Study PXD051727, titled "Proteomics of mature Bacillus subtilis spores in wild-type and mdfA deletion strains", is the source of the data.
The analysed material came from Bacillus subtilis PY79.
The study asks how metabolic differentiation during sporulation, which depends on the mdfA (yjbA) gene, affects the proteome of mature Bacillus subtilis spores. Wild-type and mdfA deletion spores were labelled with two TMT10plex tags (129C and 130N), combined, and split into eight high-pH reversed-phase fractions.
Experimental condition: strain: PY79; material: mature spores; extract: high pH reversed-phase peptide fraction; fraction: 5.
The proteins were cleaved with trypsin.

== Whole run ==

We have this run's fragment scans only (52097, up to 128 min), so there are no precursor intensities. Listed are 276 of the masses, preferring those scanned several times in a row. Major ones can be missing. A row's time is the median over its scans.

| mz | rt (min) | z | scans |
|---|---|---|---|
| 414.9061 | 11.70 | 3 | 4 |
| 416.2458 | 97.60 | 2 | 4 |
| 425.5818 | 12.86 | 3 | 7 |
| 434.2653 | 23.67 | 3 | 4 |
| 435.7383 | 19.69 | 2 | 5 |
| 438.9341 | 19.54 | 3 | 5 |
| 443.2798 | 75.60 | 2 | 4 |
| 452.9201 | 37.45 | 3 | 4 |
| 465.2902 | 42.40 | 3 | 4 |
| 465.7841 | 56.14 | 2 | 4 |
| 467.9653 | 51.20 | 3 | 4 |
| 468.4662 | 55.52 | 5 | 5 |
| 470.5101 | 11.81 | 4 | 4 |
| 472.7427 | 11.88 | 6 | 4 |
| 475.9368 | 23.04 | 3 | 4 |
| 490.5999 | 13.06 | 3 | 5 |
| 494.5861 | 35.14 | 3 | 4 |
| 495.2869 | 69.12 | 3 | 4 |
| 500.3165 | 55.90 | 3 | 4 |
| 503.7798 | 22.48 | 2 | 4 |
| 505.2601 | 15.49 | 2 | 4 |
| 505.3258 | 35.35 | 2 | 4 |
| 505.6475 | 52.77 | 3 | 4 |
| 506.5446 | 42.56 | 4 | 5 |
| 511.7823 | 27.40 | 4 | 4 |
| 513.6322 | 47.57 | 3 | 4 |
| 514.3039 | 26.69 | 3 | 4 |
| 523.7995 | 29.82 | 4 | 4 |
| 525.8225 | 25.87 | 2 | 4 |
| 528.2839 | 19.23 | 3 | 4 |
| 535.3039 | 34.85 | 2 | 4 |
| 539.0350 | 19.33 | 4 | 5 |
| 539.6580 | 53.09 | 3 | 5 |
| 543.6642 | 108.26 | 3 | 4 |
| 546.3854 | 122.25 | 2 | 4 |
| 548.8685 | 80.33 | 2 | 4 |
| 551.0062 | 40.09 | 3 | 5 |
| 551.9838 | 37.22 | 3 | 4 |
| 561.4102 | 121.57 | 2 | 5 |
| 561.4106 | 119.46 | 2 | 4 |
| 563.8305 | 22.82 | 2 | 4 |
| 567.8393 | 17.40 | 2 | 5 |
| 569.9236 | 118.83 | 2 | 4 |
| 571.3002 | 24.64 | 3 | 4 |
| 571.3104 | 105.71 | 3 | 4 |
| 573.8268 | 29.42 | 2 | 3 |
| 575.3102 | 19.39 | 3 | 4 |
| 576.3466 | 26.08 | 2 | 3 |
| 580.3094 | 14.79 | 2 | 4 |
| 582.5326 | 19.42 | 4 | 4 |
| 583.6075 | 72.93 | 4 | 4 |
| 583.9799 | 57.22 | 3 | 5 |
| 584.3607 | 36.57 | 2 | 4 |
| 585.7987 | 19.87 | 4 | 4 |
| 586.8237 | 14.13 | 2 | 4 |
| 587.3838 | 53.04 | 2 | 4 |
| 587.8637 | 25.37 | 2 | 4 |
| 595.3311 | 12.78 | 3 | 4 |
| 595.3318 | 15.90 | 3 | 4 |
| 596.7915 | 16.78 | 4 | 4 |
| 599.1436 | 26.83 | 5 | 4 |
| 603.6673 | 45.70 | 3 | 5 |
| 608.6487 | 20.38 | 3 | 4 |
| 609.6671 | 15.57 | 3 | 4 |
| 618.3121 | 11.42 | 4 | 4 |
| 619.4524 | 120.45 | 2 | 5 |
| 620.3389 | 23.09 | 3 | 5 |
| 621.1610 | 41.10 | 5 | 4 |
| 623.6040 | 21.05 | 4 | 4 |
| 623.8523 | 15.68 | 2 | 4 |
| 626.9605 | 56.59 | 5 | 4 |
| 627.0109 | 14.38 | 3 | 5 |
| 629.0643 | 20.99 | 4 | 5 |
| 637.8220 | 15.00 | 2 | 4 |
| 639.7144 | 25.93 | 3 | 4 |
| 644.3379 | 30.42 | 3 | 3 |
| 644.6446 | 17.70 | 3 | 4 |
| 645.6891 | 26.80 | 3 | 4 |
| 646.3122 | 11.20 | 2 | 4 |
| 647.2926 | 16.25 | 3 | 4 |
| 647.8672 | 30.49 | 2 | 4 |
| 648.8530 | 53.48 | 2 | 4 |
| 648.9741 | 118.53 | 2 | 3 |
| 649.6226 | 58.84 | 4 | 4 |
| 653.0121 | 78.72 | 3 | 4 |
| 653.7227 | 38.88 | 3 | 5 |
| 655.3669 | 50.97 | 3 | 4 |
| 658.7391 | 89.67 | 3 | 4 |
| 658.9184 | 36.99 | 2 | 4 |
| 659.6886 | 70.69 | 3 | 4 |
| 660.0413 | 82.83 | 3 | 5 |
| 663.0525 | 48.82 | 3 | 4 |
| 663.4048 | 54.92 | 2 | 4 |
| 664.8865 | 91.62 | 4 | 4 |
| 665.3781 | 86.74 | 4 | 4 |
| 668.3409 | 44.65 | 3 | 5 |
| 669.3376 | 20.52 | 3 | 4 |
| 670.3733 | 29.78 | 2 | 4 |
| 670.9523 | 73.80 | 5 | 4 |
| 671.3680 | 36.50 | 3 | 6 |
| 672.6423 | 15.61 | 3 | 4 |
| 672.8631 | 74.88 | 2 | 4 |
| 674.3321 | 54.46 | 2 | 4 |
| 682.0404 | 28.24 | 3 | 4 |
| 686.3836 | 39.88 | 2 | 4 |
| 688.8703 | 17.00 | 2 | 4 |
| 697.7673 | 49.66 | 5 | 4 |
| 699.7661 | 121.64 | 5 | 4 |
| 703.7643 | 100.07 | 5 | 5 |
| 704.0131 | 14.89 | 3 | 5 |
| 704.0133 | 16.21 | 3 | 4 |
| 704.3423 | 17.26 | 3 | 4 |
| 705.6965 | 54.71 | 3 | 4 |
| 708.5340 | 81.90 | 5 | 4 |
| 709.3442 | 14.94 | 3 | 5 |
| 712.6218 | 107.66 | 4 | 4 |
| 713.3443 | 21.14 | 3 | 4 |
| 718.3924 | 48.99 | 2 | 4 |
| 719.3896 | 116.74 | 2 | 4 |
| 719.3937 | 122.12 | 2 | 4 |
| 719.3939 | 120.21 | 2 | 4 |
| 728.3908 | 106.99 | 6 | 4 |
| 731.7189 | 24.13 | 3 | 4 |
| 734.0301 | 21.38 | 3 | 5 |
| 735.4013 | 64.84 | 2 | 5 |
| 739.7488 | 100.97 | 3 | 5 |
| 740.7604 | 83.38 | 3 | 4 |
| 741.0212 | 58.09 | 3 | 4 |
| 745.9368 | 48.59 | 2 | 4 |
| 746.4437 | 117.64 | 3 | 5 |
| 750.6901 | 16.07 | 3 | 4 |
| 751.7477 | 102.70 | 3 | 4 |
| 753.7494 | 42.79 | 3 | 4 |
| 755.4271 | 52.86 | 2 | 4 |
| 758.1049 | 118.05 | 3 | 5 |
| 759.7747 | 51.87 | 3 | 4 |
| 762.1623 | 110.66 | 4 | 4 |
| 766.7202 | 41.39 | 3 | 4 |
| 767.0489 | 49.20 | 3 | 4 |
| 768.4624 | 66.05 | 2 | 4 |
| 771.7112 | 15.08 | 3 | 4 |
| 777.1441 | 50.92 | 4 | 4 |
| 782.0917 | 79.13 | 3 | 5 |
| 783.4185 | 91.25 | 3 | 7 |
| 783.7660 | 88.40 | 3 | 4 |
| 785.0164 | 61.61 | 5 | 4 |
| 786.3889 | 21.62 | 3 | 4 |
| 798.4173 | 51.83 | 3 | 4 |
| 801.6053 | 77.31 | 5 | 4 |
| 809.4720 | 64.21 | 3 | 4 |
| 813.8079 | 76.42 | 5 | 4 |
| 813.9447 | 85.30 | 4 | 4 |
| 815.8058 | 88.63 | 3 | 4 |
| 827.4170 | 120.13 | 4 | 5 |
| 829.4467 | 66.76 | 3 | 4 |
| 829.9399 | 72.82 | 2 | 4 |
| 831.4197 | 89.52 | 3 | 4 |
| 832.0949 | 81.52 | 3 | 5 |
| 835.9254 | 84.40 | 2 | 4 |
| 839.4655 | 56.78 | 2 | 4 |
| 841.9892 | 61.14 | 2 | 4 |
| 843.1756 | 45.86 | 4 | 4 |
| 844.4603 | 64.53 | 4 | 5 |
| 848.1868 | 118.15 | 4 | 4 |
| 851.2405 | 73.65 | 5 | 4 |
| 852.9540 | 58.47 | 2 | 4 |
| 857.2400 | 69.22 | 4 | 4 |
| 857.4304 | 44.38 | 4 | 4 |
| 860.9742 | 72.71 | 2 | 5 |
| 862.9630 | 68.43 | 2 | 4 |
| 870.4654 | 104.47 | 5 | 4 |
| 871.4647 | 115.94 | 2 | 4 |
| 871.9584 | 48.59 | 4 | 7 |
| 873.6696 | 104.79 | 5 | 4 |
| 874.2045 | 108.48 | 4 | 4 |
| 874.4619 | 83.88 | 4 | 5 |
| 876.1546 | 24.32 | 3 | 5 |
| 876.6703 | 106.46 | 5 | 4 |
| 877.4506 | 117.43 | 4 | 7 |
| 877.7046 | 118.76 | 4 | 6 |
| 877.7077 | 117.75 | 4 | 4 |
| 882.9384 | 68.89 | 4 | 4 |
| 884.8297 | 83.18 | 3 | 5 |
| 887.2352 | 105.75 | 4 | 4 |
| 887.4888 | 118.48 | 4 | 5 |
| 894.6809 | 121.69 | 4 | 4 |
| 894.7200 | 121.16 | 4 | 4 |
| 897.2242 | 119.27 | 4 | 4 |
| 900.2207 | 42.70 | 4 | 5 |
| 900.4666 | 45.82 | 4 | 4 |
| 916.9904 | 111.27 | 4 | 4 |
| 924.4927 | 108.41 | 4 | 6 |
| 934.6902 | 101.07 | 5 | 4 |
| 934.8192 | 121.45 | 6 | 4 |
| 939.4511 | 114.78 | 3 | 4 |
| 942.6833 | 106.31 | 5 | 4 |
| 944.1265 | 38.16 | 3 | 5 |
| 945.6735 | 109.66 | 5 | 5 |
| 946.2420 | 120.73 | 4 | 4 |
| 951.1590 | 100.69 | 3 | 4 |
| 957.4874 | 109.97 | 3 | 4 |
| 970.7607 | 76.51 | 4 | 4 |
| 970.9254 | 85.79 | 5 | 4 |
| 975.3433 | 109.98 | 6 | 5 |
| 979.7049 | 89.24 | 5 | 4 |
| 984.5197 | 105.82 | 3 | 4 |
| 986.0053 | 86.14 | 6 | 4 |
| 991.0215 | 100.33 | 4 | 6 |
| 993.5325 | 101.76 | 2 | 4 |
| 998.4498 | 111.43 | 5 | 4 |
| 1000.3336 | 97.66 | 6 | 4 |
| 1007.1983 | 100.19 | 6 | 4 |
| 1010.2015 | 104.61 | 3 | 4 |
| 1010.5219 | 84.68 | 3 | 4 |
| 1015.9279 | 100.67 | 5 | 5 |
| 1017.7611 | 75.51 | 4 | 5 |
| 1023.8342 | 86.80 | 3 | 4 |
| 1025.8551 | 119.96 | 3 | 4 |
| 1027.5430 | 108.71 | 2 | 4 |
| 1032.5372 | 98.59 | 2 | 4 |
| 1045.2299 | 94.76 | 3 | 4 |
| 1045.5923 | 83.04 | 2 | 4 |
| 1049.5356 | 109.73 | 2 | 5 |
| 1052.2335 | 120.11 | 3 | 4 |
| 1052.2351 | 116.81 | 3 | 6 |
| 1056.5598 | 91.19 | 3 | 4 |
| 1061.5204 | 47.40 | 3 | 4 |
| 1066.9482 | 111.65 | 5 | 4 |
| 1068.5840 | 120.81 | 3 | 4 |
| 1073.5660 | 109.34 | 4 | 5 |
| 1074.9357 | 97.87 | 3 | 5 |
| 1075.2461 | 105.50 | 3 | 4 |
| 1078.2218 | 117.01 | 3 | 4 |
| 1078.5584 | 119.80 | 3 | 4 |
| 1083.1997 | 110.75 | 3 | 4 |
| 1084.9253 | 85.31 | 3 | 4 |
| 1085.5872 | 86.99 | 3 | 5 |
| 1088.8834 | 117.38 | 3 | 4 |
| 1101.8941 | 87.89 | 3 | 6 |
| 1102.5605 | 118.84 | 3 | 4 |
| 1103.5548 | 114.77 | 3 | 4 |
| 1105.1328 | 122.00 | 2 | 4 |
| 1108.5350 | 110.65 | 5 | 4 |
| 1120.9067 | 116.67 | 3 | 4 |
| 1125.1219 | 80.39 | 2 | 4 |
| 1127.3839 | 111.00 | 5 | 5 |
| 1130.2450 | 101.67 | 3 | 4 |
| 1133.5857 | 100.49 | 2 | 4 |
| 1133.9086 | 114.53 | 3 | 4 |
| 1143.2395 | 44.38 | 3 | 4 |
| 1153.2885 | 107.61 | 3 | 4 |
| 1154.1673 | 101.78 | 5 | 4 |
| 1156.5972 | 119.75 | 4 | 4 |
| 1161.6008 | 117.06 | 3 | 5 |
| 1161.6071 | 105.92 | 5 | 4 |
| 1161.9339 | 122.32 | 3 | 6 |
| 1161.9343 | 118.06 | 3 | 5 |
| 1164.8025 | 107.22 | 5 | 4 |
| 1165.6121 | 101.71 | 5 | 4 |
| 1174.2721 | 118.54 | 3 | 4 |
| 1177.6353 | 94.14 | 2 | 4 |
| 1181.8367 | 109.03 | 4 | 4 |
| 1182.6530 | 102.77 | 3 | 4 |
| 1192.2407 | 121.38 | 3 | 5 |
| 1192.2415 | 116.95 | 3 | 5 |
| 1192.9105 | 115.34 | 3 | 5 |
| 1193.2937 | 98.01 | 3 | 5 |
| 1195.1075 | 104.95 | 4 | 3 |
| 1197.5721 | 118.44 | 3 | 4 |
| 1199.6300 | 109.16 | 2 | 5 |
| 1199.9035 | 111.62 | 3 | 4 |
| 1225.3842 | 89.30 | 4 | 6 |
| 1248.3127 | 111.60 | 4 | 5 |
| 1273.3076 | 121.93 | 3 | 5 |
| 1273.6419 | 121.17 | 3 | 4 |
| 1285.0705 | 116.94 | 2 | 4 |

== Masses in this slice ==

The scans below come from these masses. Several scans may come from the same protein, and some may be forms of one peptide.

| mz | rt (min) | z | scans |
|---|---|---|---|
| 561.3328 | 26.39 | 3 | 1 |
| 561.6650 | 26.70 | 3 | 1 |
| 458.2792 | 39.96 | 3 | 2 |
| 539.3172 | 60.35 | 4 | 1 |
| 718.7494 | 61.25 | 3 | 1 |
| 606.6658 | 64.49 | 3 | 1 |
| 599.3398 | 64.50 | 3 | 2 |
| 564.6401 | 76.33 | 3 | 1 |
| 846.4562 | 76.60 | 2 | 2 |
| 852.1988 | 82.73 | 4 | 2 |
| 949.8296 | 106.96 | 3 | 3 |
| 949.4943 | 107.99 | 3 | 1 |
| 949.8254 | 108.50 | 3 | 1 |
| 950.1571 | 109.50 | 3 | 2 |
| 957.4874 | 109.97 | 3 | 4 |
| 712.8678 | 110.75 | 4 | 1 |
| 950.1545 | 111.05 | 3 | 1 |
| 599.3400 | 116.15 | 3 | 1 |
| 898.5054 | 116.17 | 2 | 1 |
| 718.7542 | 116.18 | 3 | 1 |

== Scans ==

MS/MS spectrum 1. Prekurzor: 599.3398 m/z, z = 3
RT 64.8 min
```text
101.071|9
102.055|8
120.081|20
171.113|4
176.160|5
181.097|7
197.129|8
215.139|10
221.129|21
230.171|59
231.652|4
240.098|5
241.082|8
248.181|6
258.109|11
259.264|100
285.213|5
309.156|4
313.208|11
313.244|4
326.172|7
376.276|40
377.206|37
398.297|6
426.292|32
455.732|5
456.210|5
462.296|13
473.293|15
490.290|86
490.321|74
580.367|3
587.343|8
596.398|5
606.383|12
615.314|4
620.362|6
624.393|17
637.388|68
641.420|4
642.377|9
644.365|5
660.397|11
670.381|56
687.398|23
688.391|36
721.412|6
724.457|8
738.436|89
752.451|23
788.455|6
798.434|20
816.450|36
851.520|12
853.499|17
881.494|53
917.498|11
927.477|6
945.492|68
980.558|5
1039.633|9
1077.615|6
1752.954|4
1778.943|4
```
Interpreted peaks: 376.276 y1 +K(tmt); 490.321 y2 +N; 637.388 y3 +F; 738.436 y4 +T; 851.520 y5 +I; 980.558 y6 +E; 377.206 b1 +(tmt)-M(ox); 490.290 b2 +L; 587.343 b3 +P; 688.391 b4 +T; 816.450 b5 +Q; 945.492 b6 +E; 473.293 y2-17; 620.362 y3-17; 721.412 y4-17; 426.292 b2-64; 624.393 b4-64; 670.381 b4-18; 752.451 b5-64; 798.434 b5-18; 881.494 b6-64; 927.477 b6-18; 462.296 a2; 660.397 a4; 788.455 a5; 917.498 a6; 197.129 int(IT-18); 215.139 int(IT); 240.098 int(QE-18); 258.109 int(QE); 456.210 int(PTQE); 101.071 immonium Q; 102.055 immonium E; 120.081 immonium F; 230.171 intact tag
Top candidate: (tmt)-M(ox)LPTQEITFNK(tmt)
Est. probability: 99%
Protein: Sporulation protein YdcC (ydcC, P96619)

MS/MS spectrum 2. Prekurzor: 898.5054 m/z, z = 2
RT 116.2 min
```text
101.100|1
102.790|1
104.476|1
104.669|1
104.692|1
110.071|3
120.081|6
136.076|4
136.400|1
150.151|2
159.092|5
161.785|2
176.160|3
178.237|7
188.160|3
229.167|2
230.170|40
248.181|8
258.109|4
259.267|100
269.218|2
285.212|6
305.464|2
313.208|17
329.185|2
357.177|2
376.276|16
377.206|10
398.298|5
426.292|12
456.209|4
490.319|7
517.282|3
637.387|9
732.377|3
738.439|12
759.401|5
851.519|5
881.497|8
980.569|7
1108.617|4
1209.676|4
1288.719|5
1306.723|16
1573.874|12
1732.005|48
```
The same neutral mass as scan 1, in a different charge state, but 51 min later. Recurring here: that scan's b1, y1, y2, y3, y4, y5 and y6.
Interpreted peaks: 376.276 y1 +K(tmt); 490.319 y2 +N; 637.387 y3 +F; 738.439 y4 +T; 851.519 y5 +I; 980.569 y6 +E; 1108.617 y7 +Q; 1209.676 y8 +T; 1306.723 y9 +P; 377.206 b1 +(tmt)-M(ox); 1288.719 y9-18; 426.292 b2-64; 881.497 b6-64; 456.209 int(PTQE); 120.081 immonium F; 230.170 intact tag
Top candidate: (tmt)-M(ox)LPTQEITFNK(tmt)
Est. probability: 99%
Protein: Sporulation protein YdcC (ydcC, P96619)

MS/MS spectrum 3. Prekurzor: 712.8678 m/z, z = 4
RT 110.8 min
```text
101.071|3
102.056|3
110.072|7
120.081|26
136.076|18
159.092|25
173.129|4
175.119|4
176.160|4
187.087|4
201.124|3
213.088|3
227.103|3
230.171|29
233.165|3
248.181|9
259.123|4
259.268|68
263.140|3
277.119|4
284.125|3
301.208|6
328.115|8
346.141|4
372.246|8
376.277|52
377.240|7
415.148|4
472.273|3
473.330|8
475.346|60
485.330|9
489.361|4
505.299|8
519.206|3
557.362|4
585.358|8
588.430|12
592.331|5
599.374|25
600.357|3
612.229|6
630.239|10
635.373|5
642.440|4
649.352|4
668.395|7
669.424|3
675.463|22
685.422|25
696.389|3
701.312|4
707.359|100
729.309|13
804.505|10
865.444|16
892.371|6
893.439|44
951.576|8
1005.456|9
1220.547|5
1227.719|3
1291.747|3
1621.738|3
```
Interpreted peaks: 376.277 y1 +K(tmt); 475.346 y2 +V; 588.430 y3 +L; 675.463 y4 +S; 804.505 y5 +E; 951.576 y6 +F; 1227.719 y8 +YL; 377.240 b1 +(tmt)-F; 505.299 b2 +Q; 592.331 b3 +S; 707.359 b4 +D; 893.439 b5 +W; 1220.547 b8 +PN(deam)N(deam); 1621.738 b12; 865.444 a5; 173.129 int(SL-28); 201.124 int(SL); 213.088 int(PN(deam)); 263.140 int(VY); 277.119 int(FE); 328.115 int(PN(deam)N(deam)); 415.148 int(PN(deam)N(deam)S); 630.239 int(PN(deam)N(deam)SSQ); 101.071 immonium Q; 102.056 immonium E; 120.081 immonium F; 136.076 immonium Y; 159.092 immonium W; 230.171 intact tag
Top candidate: (tmt)-FQSDWPN(deam)N(deam)SSQVYLFESLVK(tmt)
Est. probability: 95%
Protein: Sporulation protein YdcC (ydcC, P96619)

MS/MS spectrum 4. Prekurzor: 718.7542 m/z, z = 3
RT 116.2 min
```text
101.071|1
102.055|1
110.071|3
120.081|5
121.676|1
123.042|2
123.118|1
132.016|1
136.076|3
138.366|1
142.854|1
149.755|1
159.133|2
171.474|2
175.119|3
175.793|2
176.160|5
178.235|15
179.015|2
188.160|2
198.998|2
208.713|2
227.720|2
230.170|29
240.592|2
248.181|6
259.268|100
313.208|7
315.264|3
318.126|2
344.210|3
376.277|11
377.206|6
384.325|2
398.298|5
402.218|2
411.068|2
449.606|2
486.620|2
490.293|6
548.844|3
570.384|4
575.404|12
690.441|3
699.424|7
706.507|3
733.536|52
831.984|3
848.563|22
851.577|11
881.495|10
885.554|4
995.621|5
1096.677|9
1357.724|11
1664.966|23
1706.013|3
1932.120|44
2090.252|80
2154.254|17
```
Relative to scan 1, this peptide measures about 358.24 Da heavier. The peaks in common include that scan's b1, b2 and y1. Shifted by that mass: that scan's y2 to 848.563 (y3 here), y4 to 1096.677 (y5 here).
Interpreted peaks: 376.277 y1 +K(tmt); 733.536 y2 +K(tmt); 848.563 y3 +N(deam); 1096.677 y5 +TF; 548.844 y5^2; 1664.966 y10; 377.206 b1 +(tmt)-M(ox); 490.293 b2 +L; 881.495 b6-64; 1357.724 b10-64; 2154.254 precursor; 101.071 immonium Q; 102.055 immonium E; 120.081 immonium F; 230.170 intact tag
Top candidate: (tmt)-M(ox)LPTQEITFN(deam)K(tmt)K(tmt)
Est. probability: 99%
Protein: Sporulation protein YdcC (ydcC, P96619)

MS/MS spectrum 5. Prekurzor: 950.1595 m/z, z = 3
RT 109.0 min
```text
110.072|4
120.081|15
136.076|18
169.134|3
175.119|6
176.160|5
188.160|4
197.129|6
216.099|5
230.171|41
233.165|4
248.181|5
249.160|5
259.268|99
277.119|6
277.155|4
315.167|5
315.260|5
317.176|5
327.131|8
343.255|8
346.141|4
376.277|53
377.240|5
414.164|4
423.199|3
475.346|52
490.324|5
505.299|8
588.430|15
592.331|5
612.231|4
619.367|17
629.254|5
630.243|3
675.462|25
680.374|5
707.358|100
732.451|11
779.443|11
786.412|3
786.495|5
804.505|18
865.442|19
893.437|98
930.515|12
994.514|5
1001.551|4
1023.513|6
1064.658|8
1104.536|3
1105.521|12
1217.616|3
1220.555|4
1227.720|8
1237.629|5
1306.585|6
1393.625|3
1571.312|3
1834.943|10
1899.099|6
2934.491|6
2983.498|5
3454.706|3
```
Interpreted peaks: 376.277 y1 +K(tmt); 475.346 y2 +V; 588.430 y3 +L; 675.462 y4 +S; 804.505 y5 +E; 1064.658 y7 +LF; 1227.720 y8 +Y; 377.240 b1 +(tmt)-F; 505.299 b2 +Q; 592.331 b3 +S; 707.358 b4 +D; 893.437 b5 +W; 1105.521 b7 +PN(deam); 1306.585 b9 +NS; 1393.625 b10 +S; 786.495 y5-18; 865.442 a5; 216.099 int(QS); 249.160 int(YL-28); 277.119 int(FE); 277.155 int(YL); 315.167 int(SQV); 327.131 int(PN(deam)N); 414.164 int(PN(deam)NS); 629.254 int(PN(deam)NSSQ); 120.081 immonium F; 136.076 immonium Y; 230.171 intact tag
Top candidate: (tmt)-FQSDWPN(deam)NSSQVYLFESLVK(tmt) as its M+1 isotope
Est. probability: 90%
Protein: Sporulation protein YdcC (ydcC, P96619)

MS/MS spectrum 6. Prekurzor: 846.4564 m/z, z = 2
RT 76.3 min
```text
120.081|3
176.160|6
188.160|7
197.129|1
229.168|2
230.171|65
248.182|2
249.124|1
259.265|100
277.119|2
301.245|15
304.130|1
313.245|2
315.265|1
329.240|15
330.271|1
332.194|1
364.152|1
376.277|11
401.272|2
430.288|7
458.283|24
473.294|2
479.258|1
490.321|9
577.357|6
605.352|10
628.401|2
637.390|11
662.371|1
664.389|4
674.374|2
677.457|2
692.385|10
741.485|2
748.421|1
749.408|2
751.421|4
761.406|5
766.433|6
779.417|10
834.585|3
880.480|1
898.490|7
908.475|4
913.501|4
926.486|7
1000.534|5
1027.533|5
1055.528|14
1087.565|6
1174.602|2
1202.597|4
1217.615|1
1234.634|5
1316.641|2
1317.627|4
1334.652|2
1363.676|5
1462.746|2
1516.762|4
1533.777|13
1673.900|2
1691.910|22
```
Interpreted peaks: 376.277 y1 +K(tmt); 490.321 y2 +N; 637.390 y3 +F; 766.433 y4 +E; 913.501 y5 +F; 1000.534 y6 +S; 1087.565 y7 +S; 1234.634 y8 +F; 1363.676 y9 +E; 329.240 b1 +(tmt)-V; 458.283 b2 +E; 605.352 b3 +F; 692.385 b4 +S; 779.417 b5 +S; 926.486 b6 +F; 1055.528 b7 +E; 1202.597 b8 +F; 1316.641 b9 +N; 473.294 y2-17; 748.421 y4-18; 749.408 y4-17; 1217.615 y8-17; 674.374 b4-18; 761.406 b5-18; 908.475 b6-18; 301.245 a1; 430.288 a2; 577.357 a3; 664.389 a4; 751.421 a5; 898.490 a6; 1027.533 a7; 1174.602 a8; 1691.910 precursor; 249.124 int(EF-28); 277.119 int(EF); 364.152 int(EFS); 120.081 immonium F; 230.171 intact tag
Top candidate: (tmt)-VEFSSFEFNK(tmt)
Est. probability: 99%
Protein: Sporulation protein YdcC (ydcC, P96619)

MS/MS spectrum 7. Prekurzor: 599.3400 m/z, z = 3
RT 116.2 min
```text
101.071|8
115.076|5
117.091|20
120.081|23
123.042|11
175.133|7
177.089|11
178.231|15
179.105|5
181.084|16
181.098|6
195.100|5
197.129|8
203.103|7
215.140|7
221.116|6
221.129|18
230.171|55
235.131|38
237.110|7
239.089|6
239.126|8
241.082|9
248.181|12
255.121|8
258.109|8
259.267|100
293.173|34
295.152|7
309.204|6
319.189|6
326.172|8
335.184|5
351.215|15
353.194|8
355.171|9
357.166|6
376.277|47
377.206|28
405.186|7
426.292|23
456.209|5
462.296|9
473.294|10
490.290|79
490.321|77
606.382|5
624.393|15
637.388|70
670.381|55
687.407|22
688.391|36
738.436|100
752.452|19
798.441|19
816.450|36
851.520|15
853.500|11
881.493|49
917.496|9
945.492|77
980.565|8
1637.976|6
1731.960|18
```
The same precursor as scan 1, but 51 min later. The peaks in common include scan 1's b5, b6, y1, y2, y3, y4, y5 and y6.
Interpreted peaks: 376.277 y1 +K(tmt); 490.321 y2 +N; 637.388 y3 +F; 738.436 y4 +T; 851.520 y5 +I; 980.565 y6 +E; 377.206 b1 +(tmt)-M(ox); 490.290 b2 +L; 688.391 b4 +PT; 816.450 b5 +Q; 945.492 b6 +E; 473.294 y2-17; 426.292 b2-64; 624.393 b4-64; 670.381 b4-18; 752.452 b5-64; 798.441 b5-18; 881.493 b6-64; 462.296 a2; 917.496 a6; 197.129 int(IT-18); 215.140 int(IT); 258.109 int(QE); 456.209 int(PTQE); 101.071 immonium Q; 120.081 immonium F; 230.171 intact tag
Top candidate: (tmt)-M(ox)LPTQEITFNK(tmt)
Est. probability: 99%
Protein: Sporulation protein YdcC (ydcC, P96619)

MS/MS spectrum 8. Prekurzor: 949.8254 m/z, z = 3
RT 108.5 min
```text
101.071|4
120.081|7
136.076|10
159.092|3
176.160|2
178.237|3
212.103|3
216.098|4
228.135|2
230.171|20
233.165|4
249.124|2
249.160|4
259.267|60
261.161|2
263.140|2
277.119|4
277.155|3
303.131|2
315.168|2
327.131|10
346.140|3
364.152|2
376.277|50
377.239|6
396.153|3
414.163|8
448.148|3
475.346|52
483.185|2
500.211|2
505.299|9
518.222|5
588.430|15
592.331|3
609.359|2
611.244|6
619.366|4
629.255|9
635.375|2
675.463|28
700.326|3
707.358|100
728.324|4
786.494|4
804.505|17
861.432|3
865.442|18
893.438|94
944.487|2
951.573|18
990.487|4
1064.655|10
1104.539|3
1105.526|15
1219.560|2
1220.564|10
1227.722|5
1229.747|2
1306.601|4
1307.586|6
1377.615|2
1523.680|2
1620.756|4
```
Relative to scan 3, this peptide measures about 0.99 Da lighter. Recurring here: that scan's b5, y1, y2, y3, y4, y5, y6 and y8. Moved by the same mass: scan 3's b8 to 1219.560, b12 to 1620.756.
Interpreted peaks: 376.277 y1 +K(tmt); 475.346 y2 +V; 588.430 y3 +L; 675.463 y4 +S; 804.505 y5 +E; 951.573 y6 +F; 1064.655 y7 +L; 1227.722 y8 +Y; 377.239 b1 +(tmt)-F; 505.299 b2 +Q; 592.331 b3 +S; 707.358 b4 +D; 893.438 b5 +W; 990.487 b6 +P; 1105.526 b7 +N(deam); 1219.560 b8 +N; 1306.601 b9 +S; 1620.756 b12 +SQV; 786.494 y5-18; 865.442 a5; 216.098 int(QS); 228.135 int(QV); 233.165 int(LF-28); 249.124 int(FE-28); 249.160 int(YL-28); 261.161 int(LF); 263.140 int(VY); 277.119 int(FE); 277.155 int(YL); 303.131 int(SSQ); 315.168 int(SQV); 327.131 int(PN(deam)N); 346.140 int(FES-18); 364.152 int(FES); 414.163 int(PN(deam)NS); 629.255 int(PN(deam)NSSQ); 101.071 immonium Q; 120.081 immonium F; 136.076 immonium Y; 159.092 immonium W; 230.171 intact tag
Top candidate: (tmt)-FQSDWPN(deam)NSSQVYLFESLVK(tmt)
Est. probability: 70%
Could also be: (tmt)-FQSDWPNN(deam)SSQVYLFESLVK(tmt) (confidence 25%)
The site of the modification is ambiguous.
Protein: Sporulation protein YdcC (ydcC, P96619)

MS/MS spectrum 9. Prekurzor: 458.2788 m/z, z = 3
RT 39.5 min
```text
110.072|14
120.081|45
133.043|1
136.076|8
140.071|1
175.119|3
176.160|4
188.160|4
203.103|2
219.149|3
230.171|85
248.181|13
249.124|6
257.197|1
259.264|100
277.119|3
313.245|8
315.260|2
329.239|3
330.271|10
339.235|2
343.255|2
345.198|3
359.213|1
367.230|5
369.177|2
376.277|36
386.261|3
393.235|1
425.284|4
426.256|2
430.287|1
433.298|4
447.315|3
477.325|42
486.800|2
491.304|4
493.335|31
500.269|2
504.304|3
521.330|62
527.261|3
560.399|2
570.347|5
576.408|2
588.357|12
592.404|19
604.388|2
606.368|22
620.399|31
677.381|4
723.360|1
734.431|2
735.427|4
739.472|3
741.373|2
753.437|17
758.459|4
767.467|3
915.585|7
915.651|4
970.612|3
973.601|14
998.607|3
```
Interpreted peaks: 376.277 y1 +K(tmt); 477.325 y2 +T; 606.368 y3 +E; 753.437 y4 +F; 521.330 b2 +K(tmt)Y; 620.399 b3 +V; 767.467 b4 +F; 588.357 y3-18; 735.427 y4-18; 504.304 b2-17; 330.271 a1; 493.335 a2; 592.404 a3; 739.472 a4; 249.124 int(FE-28); 277.119 int(FE); 120.081 immonium F; 136.076 immonium Y; 230.171 intact tag
Top candidate: K(tmt)YVFETK(tmt)
Est. probability: 80%
Protein: Sporulation protein YdcC (ydcC, P96619), if the peptide is right

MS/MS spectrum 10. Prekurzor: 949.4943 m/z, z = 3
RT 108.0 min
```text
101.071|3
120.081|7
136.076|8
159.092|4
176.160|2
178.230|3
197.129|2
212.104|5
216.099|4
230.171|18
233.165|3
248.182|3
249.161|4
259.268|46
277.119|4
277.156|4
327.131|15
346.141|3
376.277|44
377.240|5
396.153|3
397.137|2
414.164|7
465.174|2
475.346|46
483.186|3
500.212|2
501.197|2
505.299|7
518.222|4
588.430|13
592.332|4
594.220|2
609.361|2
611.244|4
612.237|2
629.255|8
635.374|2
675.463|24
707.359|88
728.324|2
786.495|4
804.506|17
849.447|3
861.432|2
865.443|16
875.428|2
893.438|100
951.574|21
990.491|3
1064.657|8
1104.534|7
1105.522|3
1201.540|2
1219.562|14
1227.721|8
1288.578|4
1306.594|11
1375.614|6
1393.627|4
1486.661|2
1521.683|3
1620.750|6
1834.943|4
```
Against scan 3, this peptide measures about 1.98 Da lighter. Shared peaks include that scan's b5, y1, y2, y3, y4, y5, y6 and y8.
Interpreted peaks: 376.277 y1 +K(tmt); 475.346 y2 +V; 588.430 y3 +L; 675.463 y4 +S; 804.506 y5 +E; 951.574 y6 +F; 1064.657 y7 +L; 1227.721 y8 +Y; 377.240 b1 +(tmt)-F; 505.299 b2 +Q; 592.332 b3 +S; 707.359 b4 +D; 893.438 b5 +W; 990.491 b6 +P; 1104.534 b7 +N; 786.495 y5-18; 875.428 b5-18; 1288.578 b9-17; 1375.614 b10-17; 865.443 a5; 212.104 int(PN); 216.099 int(QS); 249.161 int(YL-28); 277.119 int(FE); 277.156 int(YL); 500.212 int(PNNSS); 101.071 immonium Q; 120.081 immonium F; 136.076 immonium Y; 159.092 immonium W; 230.171 intact tag
Top candidate: (tmt)-FQSDWPNNSSQVYLFESLVK(tmt)
Est. probability: 99%
Protein: Sporulation protein YdcC (ydcC, P96619)

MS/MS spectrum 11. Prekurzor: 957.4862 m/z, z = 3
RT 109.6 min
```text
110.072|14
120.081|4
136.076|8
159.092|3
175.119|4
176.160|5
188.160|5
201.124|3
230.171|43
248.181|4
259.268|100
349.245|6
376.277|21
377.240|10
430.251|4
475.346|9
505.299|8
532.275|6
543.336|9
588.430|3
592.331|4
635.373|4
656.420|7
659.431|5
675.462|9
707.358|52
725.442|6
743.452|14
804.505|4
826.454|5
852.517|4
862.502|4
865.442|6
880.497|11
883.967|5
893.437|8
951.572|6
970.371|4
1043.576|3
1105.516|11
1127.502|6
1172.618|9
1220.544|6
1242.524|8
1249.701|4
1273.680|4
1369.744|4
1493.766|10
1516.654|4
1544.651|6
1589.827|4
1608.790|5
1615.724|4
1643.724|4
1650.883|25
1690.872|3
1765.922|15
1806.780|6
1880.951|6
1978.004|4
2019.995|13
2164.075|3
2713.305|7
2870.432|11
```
Interpreted peaks: none made
Top candidate: no reliable match

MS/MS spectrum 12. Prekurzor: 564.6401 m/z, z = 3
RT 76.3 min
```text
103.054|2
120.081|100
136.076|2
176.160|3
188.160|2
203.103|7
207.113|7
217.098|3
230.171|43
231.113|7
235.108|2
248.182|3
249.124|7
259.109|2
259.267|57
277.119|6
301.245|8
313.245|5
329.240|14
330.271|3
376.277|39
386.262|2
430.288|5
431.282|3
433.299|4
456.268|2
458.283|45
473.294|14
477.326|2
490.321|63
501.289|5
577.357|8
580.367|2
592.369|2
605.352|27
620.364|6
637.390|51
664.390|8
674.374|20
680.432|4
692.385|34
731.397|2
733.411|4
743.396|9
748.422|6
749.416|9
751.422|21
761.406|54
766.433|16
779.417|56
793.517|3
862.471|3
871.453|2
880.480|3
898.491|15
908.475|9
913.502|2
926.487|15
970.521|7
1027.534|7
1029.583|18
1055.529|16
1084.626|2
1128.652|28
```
Same neutral mass as scan 6, in a different charge state and at about the same time. Recurring here: that scan's b5, b6, b7, y1, y2, y3, y4 and y5.
Interpreted peaks: 376.277 y1 +K(tmt); 490.321 y2 +N; 637.390 y3 +F; 766.433 y4 +E; 913.502 y5 +F; 329.240 b1 +(tmt)-V; 458.283 b2 +E; 605.352 b3 +F; 692.385 b4 +S; 779.417 b5 +S; 926.487 b6 +F; 1055.529 b7 +E; 473.294 y2-17; 620.364 y3-17; 748.422 y4-18; 674.374 b4-18; 761.406 b5-18; 908.475 b6-18; 301.245 a1; 430.288 a2; 577.357 a3; 664.390 a4; 751.422 a5; 898.491 a6; 1027.534 a7; 207.113 int(FS-28); 217.098 int(FS-18); 235.108 int(FS); 249.124 int(EF-28); 259.109 int(EF-18); 277.119 int(EF); 120.081 immonium F; 230.171 intact tag
Top candidate: (tmt)-VEFSSFEFNK(tmt)
Est. probability: 99%
Protein: Sporulation protein YdcC (ydcC, P96619)

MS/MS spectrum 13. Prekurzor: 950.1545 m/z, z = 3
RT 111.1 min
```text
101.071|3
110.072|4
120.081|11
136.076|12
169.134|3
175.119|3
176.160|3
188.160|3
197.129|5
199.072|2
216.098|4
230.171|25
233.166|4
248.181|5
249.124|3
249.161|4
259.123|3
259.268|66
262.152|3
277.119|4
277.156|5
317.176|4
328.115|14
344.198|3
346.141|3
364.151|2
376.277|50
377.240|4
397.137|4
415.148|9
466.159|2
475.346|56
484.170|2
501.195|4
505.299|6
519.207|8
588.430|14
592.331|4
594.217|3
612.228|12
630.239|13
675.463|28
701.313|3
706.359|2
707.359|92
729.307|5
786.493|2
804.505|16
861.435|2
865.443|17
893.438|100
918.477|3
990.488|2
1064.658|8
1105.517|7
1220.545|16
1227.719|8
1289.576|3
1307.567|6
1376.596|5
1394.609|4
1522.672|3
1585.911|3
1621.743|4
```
Same neutral mass as scan 3, in a different charge state and at about the same time. Recurring here: that scan's b8, b12, y1, y2, y3, y4, y5 and y8.
Interpreted peaks: 376.277 y1 +K(tmt); 475.346 y2 +V; 588.430 y3 +L; 675.463 y4 +S; 804.505 y5 +E; 1064.658 y7 +LF; 1227.719 y8 +Y; 377.240 b1 +(tmt)-F; 505.299 b2 +Q; 592.331 b3 +S; 707.359 b4 +D; 893.438 b5 +W; 990.488 b6 +P; 1105.517 b7 +N(deam); 1220.545 b8 +N(deam); 1307.567 b9 +S; 1394.609 b10 +S; 1522.672 b11 +Q; 1621.743 b12 +V; 786.493 y5-18; 1289.576 b9-18; 1376.596 b10-18; 865.443 a5; 216.098 int(QS); 249.124 int(FE-28); 249.161 int(YL-28); 277.119 int(FE); 277.156 int(YL); 328.115 int(PN(deam)N(deam)); 346.141 int(FES-18); 364.151 int(FES); 415.148 int(PN(deam)N(deam)S); 630.239 int(PN(deam)N(deam)SSQ); 101.071 immonium Q; 120.081 immonium F; 136.076 immonium Y; 230.171 intact tag
Top candidate: (tmt)-FQSDWPN(deam)N(deam)SSQVYLFESLVK(tmt)
Est. probability: 99%
Protein: Sporulation protein YdcC (ydcC, P96619)

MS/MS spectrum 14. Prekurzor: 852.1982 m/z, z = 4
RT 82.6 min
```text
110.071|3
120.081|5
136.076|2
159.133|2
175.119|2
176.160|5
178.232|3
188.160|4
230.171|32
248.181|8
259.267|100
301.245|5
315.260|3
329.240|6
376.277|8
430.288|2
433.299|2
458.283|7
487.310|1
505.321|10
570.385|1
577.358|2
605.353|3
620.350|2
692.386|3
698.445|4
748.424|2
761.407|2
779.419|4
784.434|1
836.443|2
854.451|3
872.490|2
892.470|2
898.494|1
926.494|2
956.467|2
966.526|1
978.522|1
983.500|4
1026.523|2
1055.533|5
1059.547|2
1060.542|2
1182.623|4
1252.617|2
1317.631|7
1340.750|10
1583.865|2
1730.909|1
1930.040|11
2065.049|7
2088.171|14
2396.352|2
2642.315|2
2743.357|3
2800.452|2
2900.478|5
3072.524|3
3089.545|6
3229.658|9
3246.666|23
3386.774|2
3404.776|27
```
Interpreted peaks: 376.277 y1 +K(tmt); 505.321 y2 +E; 620.350 y3 +D; 854.451 y5 +SF; 983.500 y6 +E; 1340.750 y7 +K(tmt); 1730.909 y10 +QFD; 2088.171 y11 +K(tmt); 2800.452 y17; 329.240 b1 +(tmt)-V; 458.283 b2 +E; 605.353 b3 +F; 692.386 b4 +S; 779.419 b5 +S; 926.494 b6 +F; 1055.533 b7 +E; 1317.631 b9 +FN(deam); 2065.049 b13; 2900.478 b18; 487.310 y2-18; 836.443 y5-18; 761.407 b5-18; 301.245 a1; 430.288 a2; 577.358 a3; 898.494 a6; 3404.776 precursor; 748.424 int(FN(deam)K(tmt)Q); 120.081 immonium F; 230.171 intact tag
Top candidate: (tmt)-VEFSSFEFN(deam)K(tmt)QFDK(tmt)ESFDEK(tmt) as its M+1 isotope
Est. probability: 90%
Protein: Sporulation protein YdcC (ydcC, P96619)

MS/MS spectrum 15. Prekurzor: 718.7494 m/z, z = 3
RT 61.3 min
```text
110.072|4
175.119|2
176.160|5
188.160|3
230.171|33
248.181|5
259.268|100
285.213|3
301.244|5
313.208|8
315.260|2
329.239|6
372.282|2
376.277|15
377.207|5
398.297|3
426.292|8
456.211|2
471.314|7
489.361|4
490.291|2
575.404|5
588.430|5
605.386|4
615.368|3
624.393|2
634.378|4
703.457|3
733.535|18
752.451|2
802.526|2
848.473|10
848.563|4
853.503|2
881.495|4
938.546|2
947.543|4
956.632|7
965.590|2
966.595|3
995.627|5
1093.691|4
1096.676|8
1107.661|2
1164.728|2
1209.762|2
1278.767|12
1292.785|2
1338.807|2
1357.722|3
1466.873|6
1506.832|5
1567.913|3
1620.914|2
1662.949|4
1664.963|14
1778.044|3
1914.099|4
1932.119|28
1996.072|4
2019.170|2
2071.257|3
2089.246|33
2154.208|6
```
Same precursor as scan 4, but 55 min earlier. Shared peaks include scan 4's b1, b2, y1, y2, y3, y5 and y10.
Interpreted peaks: 376.277 y1 +K(tmt); 733.535 y2 +K(tmt); 848.563 y3 +N(deam); 995.627 y4 +F; 1096.676 y5 +T; 1209.762 y6 +I; 605.386 y6^2; 1338.807 y7 +E; 1466.873 y8 +Q; 1567.913 y9 +T; 1664.963 y10 +P; 1778.044 y11 +L; 377.207 b1 +(tmt)-M(ox); 490.291 b2 +L; 426.292 b2-64; 624.393 b4-64; 752.451 b5-64; 881.495 b6-64; 1357.722 b10-64; 456.211 int(PTQE); 230.171 intact tag
Top candidate: (tmt)-M(ox)LPTQEITFN(deam)K(tmt)K(tmt)
Est. probability: 99%
Protein: Sporulation protein YdcC (ydcC, P96619)

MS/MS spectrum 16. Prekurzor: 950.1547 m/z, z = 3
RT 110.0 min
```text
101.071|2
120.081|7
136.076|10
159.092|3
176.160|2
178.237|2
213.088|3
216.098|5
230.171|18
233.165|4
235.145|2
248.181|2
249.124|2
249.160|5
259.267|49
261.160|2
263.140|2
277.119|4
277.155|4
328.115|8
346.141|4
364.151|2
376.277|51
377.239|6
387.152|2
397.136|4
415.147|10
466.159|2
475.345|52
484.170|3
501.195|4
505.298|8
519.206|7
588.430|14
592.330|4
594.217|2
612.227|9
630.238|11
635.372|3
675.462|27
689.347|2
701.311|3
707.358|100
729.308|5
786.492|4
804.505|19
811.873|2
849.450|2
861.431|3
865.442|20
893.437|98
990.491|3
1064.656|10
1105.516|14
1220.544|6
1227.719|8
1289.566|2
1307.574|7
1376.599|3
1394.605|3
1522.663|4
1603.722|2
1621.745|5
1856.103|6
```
Same neutral mass as scan 3, at another charge. The peaks in common include scan 3's b8, b12, y1, y2, y3, y4, y5 and y8.
Interpreted peaks: 376.277 y1 +K(tmt); 475.345 y2 +V; 588.430 y3 +L; 675.462 y4 +S; 804.505 y5 +E; 1064.656 y7 +LF; 1227.719 y8 +Y; 377.239 b1 +(tmt)-F; 505.298 b2 +Q; 592.330 b3 +S; 707.358 b4 +D; 893.437 b5 +W; 990.491 b6 +P; 1105.516 b7 +N(deam); 1220.544 b8 +N(deam); 1307.574 b9 +S; 1394.605 b10 +S; 1522.663 b11 +Q; 1621.745 b12 +V; 786.492 y5-18; 689.347 b4-18; 1289.566 b9-18; 1376.599 b10-18; 1603.722 b12-18; 865.442 a5; 213.088 int(PN(deam)); 216.098 int(QS); 233.165 int(LF-28); 235.145 int(VY-28); 249.124 int(FE-28); 249.160 int(YL-28); 261.160 int(LF); 263.140 int(VY); 277.119 int(FE); 277.155 int(YL); 328.115 int(PN(deam)N(deam)); 346.141 int(FES-18); 364.151 int(FES); 415.147 int(PN(deam)N(deam)S); 630.238 int(PN(deam)N(deam)SSQ); 101.071 immonium Q; 120.081 immonium F; 136.076 immonium Y; 159.092 immonium W; 230.171 intact tag
Top candidate: (tmt)-FQSDWPN(deam)N(deam)SSQVYLFESLVK(tmt)
Est. probability: 99%
Protein: Sporulation protein YdcC (ydcC, P96619)

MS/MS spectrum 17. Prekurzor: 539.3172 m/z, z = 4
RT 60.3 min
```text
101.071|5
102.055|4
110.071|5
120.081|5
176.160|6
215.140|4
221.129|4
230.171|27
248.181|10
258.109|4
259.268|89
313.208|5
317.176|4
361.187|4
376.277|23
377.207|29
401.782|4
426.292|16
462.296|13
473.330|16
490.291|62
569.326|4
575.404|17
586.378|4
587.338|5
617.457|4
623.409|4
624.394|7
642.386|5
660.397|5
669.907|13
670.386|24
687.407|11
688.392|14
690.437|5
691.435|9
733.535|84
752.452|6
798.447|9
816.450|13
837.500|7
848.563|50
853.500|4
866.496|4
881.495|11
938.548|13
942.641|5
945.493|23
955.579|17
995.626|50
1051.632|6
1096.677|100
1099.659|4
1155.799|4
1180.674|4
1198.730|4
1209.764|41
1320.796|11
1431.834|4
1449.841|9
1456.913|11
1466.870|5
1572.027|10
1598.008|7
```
The same neutral mass as scan 4, in a different charge state, but 56 min earlier. The peaks in common include that scan's b1, b2, y1, y2, y3 and y5.
Interpreted peaks: 376.277 y1 +K(tmt); 733.535 y2 +K(tmt); 848.563 y3 +N(deam); 995.626 y4 +F; 1096.677 y5 +T; 1209.764 y6 +I; 669.907 y7^2 +E; 1466.870 y8 +Q; 377.207 b1 +(tmt)-M(ox); 490.291 b2 +L; 587.338 b3 +P; 688.392 b4 +T; 816.450 b5 +Q; 945.493 b6 +E; 1320.796 y7-18; 1449.841 y8-17; 426.292 b2-64; 624.394 b4-64; 670.386 b4-18; 752.452 b5-64; 798.447 b5-18; 881.495 b6-64; 462.296 a2; 660.397 a4; 215.140 int(IT); 258.109 int(QE); 101.071 immonium Q; 102.055 immonium E; 120.081 immonium F; 230.171 intact tag
Top candidate: (tmt)-M(ox)LPTQEITFN(deam)K(tmt)K(tmt)
Est. probability: 99%
Protein: Sporulation protein YdcC (ydcC, P96619)

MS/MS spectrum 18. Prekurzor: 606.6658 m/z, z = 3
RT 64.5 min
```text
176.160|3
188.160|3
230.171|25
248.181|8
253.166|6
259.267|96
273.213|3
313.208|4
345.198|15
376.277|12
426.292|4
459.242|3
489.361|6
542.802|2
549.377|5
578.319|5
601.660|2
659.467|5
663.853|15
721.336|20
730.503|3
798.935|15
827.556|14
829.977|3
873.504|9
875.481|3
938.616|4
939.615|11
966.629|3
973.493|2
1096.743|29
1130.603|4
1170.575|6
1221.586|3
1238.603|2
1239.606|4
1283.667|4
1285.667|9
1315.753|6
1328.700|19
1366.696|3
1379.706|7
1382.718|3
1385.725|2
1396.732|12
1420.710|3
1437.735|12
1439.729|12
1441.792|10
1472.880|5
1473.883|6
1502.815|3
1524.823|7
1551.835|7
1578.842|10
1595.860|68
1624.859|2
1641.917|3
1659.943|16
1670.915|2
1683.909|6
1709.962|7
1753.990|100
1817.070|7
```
Interpreted peaks: none made
Top candidate: unidentified

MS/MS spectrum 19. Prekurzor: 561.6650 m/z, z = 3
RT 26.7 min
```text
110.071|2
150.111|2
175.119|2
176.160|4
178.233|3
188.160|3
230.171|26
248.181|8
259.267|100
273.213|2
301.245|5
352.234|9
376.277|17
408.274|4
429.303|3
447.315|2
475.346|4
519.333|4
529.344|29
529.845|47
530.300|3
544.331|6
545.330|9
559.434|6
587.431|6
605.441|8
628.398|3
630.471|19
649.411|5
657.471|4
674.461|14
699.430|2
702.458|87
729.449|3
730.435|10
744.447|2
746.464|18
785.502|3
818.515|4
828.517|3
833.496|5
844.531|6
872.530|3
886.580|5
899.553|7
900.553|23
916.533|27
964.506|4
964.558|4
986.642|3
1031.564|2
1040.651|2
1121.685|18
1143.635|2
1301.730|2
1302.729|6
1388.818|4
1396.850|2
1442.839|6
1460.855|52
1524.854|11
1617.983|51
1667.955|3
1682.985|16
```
Interpreted peaks: 376.277 y1 +K(tmt); 475.346 y2 +V; 649.411 y4 +SS; 746.464 y5 +P; 833.496 y6 +S; 587.431 b1 +(tmt)-K(tmt); 702.458 b2 +D; 916.533 y7-64; 1031.564 y8-64; 872.530 b4-64; 559.434 a1; 674.461 a2; 230.171 intact tag
Top candidate: (tmt)-K(tmt)DM(ox)SPSSVK(tmt) as its M+1 isotope
Est. probability: 99%
Protein: Sporulation protein YdcC (ydcC, P96619)

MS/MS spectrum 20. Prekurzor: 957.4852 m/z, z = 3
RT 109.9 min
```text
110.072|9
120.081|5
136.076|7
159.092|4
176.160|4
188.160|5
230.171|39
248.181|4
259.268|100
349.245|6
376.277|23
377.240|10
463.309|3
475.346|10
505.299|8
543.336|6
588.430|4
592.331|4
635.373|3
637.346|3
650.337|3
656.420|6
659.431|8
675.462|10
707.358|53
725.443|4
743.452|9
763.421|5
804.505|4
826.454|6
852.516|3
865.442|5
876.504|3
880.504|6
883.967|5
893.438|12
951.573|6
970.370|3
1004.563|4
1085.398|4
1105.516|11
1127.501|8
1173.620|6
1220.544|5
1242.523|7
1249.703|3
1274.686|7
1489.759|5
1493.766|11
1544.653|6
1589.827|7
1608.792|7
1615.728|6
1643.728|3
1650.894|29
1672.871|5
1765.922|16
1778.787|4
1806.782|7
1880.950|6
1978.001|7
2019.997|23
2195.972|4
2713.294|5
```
Interpreted peaks: none made
Top candidate: unidentified

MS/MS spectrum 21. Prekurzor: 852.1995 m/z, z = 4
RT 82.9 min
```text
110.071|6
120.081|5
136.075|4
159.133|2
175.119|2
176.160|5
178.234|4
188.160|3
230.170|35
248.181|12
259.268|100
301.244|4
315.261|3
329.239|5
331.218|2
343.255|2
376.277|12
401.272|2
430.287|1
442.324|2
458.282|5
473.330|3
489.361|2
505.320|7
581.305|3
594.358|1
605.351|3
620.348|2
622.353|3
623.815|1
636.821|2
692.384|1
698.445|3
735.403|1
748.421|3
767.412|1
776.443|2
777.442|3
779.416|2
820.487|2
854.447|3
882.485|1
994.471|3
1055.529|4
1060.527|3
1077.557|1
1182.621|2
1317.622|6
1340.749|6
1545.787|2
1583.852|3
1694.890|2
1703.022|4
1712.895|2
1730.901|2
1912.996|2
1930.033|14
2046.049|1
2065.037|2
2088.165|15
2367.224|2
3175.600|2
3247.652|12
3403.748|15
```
Interpreted peaks: 376.277 y1 +K(tmt); 505.320 y2 +E; 620.348 y3 +D; 767.412 y4 +F; 854.447 y5 +S; 1340.749 y7 +K(tmt)E; 1730.901 y10 +QFD; 2088.165 y11 +K(tmt); 329.239 b1 +(tmt)-V; 458.282 b2 +E; 605.351 b3 +F; 692.384 b4 +S; 779.416 b5 +S; 1055.529 b7 +FE; 1317.622 b9 +FN(deam); 2065.037 b13; 1712.895 y10-18; 301.244 a1; 430.287 a2; 748.421 int(FN(deam)K(tmt)Q); 120.081 immonium F; 230.170 intact tag
Top candidate: (tmt)-VEFSSFEFN(deam)K(tmt)QFDK(tmt)ESFDEK(tmt) as its M+1 isotope
Est. probability: 90%
Protein: Sporulation protein YdcC (ydcC, P96619)

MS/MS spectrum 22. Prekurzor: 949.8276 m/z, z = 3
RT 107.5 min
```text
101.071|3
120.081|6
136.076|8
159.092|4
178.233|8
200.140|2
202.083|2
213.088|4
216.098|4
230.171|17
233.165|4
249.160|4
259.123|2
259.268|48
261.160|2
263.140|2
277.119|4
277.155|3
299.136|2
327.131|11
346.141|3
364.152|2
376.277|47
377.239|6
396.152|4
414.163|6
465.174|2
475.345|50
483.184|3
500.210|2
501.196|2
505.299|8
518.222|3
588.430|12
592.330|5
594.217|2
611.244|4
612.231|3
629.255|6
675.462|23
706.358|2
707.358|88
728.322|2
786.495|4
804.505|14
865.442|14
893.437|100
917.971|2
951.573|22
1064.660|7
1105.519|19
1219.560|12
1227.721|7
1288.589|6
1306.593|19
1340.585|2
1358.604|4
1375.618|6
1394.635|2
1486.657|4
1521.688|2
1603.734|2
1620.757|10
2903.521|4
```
Against scan 13, the neutral mass is about 0.98 Da lighter. Recurring here: scan 13's b7, y1, y2, y3, y4, y5, y7 and y8. Moved by the same mass: that scan's b8 to 1219.560, b9 to 1306.593, b11 to 1521.688, b12 to 1620.757.
Interpreted peaks: 376.277 y1 +K(tmt); 475.345 y2 +V; 588.430 y3 +L; 675.462 y4 +S; 804.505 y5 +E; 951.573 y6 +F; 1064.660 y7 +L; 1227.721 y8 +Y; 377.239 b1 +(tmt)-F; 505.299 b2 +Q; 592.330 b3 +S; 707.358 b4 +D; 893.437 b5 +W; 1105.519 b7 +PN(deam); 1219.560 b8 +N; 1306.593 b9 +S; 1521.688 b11 +SQ; 1620.757 b12 +V; 786.495 y5-18; 1288.589 b9-18; 1375.618 b10-18; 1603.734 b12-17; 865.442 a5; 202.083 int(NS); 213.088 int(PN(deam)); 216.098 int(QS); 233.165 int(LF-28); 249.160 int(YL-28); 261.160 int(LF); 263.140 int(VY); 277.119 int(FE); 277.155 int(YL); 327.131 int(PN(deam)N); 346.141 int(FES-18); 364.152 int(FES); 414.163 int(PN(deam)NS); 501.196 int(PN(deam)NSS); 629.255 int(PN(deam)NSSQ); 101.071 immonium Q; 120.081 immonium F; 136.076 immonium Y; 159.092 immonium W; 230.171 intact tag
Top candidate: (tmt)-FQSDWPN(deam)NSSQVYLFESLVK(tmt)
Est. probability: 95%
Protein: Sporulation protein YdcC (ydcC, P96619)

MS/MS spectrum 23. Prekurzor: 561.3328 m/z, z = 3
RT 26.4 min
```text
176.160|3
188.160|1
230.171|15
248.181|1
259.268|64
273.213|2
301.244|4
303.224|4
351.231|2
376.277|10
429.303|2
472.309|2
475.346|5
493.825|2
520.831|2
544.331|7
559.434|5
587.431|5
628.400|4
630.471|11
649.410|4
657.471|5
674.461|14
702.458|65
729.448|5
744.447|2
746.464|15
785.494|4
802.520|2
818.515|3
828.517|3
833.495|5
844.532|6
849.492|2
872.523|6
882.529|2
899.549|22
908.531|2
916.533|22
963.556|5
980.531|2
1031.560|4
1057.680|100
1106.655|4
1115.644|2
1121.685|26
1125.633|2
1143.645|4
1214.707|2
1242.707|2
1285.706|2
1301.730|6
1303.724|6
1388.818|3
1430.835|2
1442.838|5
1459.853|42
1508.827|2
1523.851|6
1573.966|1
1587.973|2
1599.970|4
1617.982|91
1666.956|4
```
Interpreted peaks: 376.277 y1 +K(tmt); 475.346 y2 +V; 649.410 y4 +SS; 746.464 y5 +P; 833.495 y6 +S; 980.531 y7 +M(ox); 587.431 b1 +(tmt)-K(tmt); 702.458 b2 +D; 849.492 b3 +M(ox); 916.533 y7-64; 1031.560 y8-64; 785.494 b3-64; 872.523 b4-64; 1143.645 b7-64; 1242.707 b8-64; 559.434 a1; 674.461 a2; 230.171 intact tag
Top candidate: (tmt)-K(tmt)DM(ox)SPSSVK(tmt)
Est. probability: 99%
Protein: Sporulation protein YdcC (ydcC, P96619)

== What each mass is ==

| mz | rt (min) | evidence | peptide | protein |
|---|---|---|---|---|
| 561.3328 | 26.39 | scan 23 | (tmt)-K(tmt)DM(ox)SPSSVK(tmt) | ydcC |
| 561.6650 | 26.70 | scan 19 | (tmt)-K(tmt)DM(ox)SPSSVK(tmt) as its M+1 isotope | ydcC |
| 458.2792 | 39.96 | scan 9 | K(tmt)YVFETK(tmt) (uncertain) | ydcC, if the peptide is right |
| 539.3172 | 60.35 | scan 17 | (tmt)-M(ox)LPTQEITFN(deam)K(tmt)K(tmt) | ydcC |
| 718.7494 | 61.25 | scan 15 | (tmt)-M(ox)LPTQEITFN(deam)K(tmt)K(tmt) | ydcC |
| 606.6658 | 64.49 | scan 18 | unknown | - |
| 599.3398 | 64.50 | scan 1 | (tmt)-M(ox)LPTQEITFNK(tmt) | ydcC |
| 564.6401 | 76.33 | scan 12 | (tmt)-VEFSSFEFNK(tmt) | ydcC |
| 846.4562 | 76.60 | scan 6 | (tmt)-VEFSSFEFNK(tmt) | ydcC |
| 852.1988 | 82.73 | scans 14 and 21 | (tmt)-VEFSSFEFN(deam)K(tmt)QFDK(tmt)ESFDEK(tmt) as its M+1 isotope | ydcC |
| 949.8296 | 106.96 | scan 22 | (tmt)-FQSDWPN(deam)NSSQVYLFESLVK(tmt) | ydcC |
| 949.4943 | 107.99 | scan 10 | (tmt)-FQSDWPNNSSQVYLFESLVK(tmt) | ydcC |
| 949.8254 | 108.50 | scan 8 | (tmt)-FQSDWPN(deam)NSSQVYLFESLVK(tmt) (site uncertain) | ydcC |
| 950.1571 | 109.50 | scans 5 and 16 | (tmt)-FQSDWPN(deam)N(deam)SSQVYLFESLVK(tmt) | ydcC |
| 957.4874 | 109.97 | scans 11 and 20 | unknown | - |
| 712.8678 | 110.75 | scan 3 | (tmt)-FQSDWPN(deam)N(deam)SSQVYLFESLVK(tmt) | ydcC |
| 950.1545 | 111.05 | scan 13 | (tmt)-FQSDWPN(deam)N(deam)SSQVYLFESLVK(tmt) | ydcC |
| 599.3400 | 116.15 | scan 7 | (tmt)-M(ox)LPTQEITFNK(tmt) | ydcC |
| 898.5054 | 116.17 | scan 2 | (tmt)-M(ox)LPTQEITFNK(tmt) | ydcC |
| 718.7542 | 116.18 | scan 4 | (tmt)-M(ox)LPTQEITFN(deam)K(tmt)K(tmt) | ydcC |

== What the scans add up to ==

- Scans 1, 2, 3, 4, 5, 6, 7, 8, 10, 12, 13, 14, 15, 16, 17, 19, 21, 22 and 23: 6 peptides of Sporulation protein YdcC (ydcC, P96619). These scans cover residues 110-129, 159-178 and 190-209 of its 338 residues. Scan 9 may belong here too.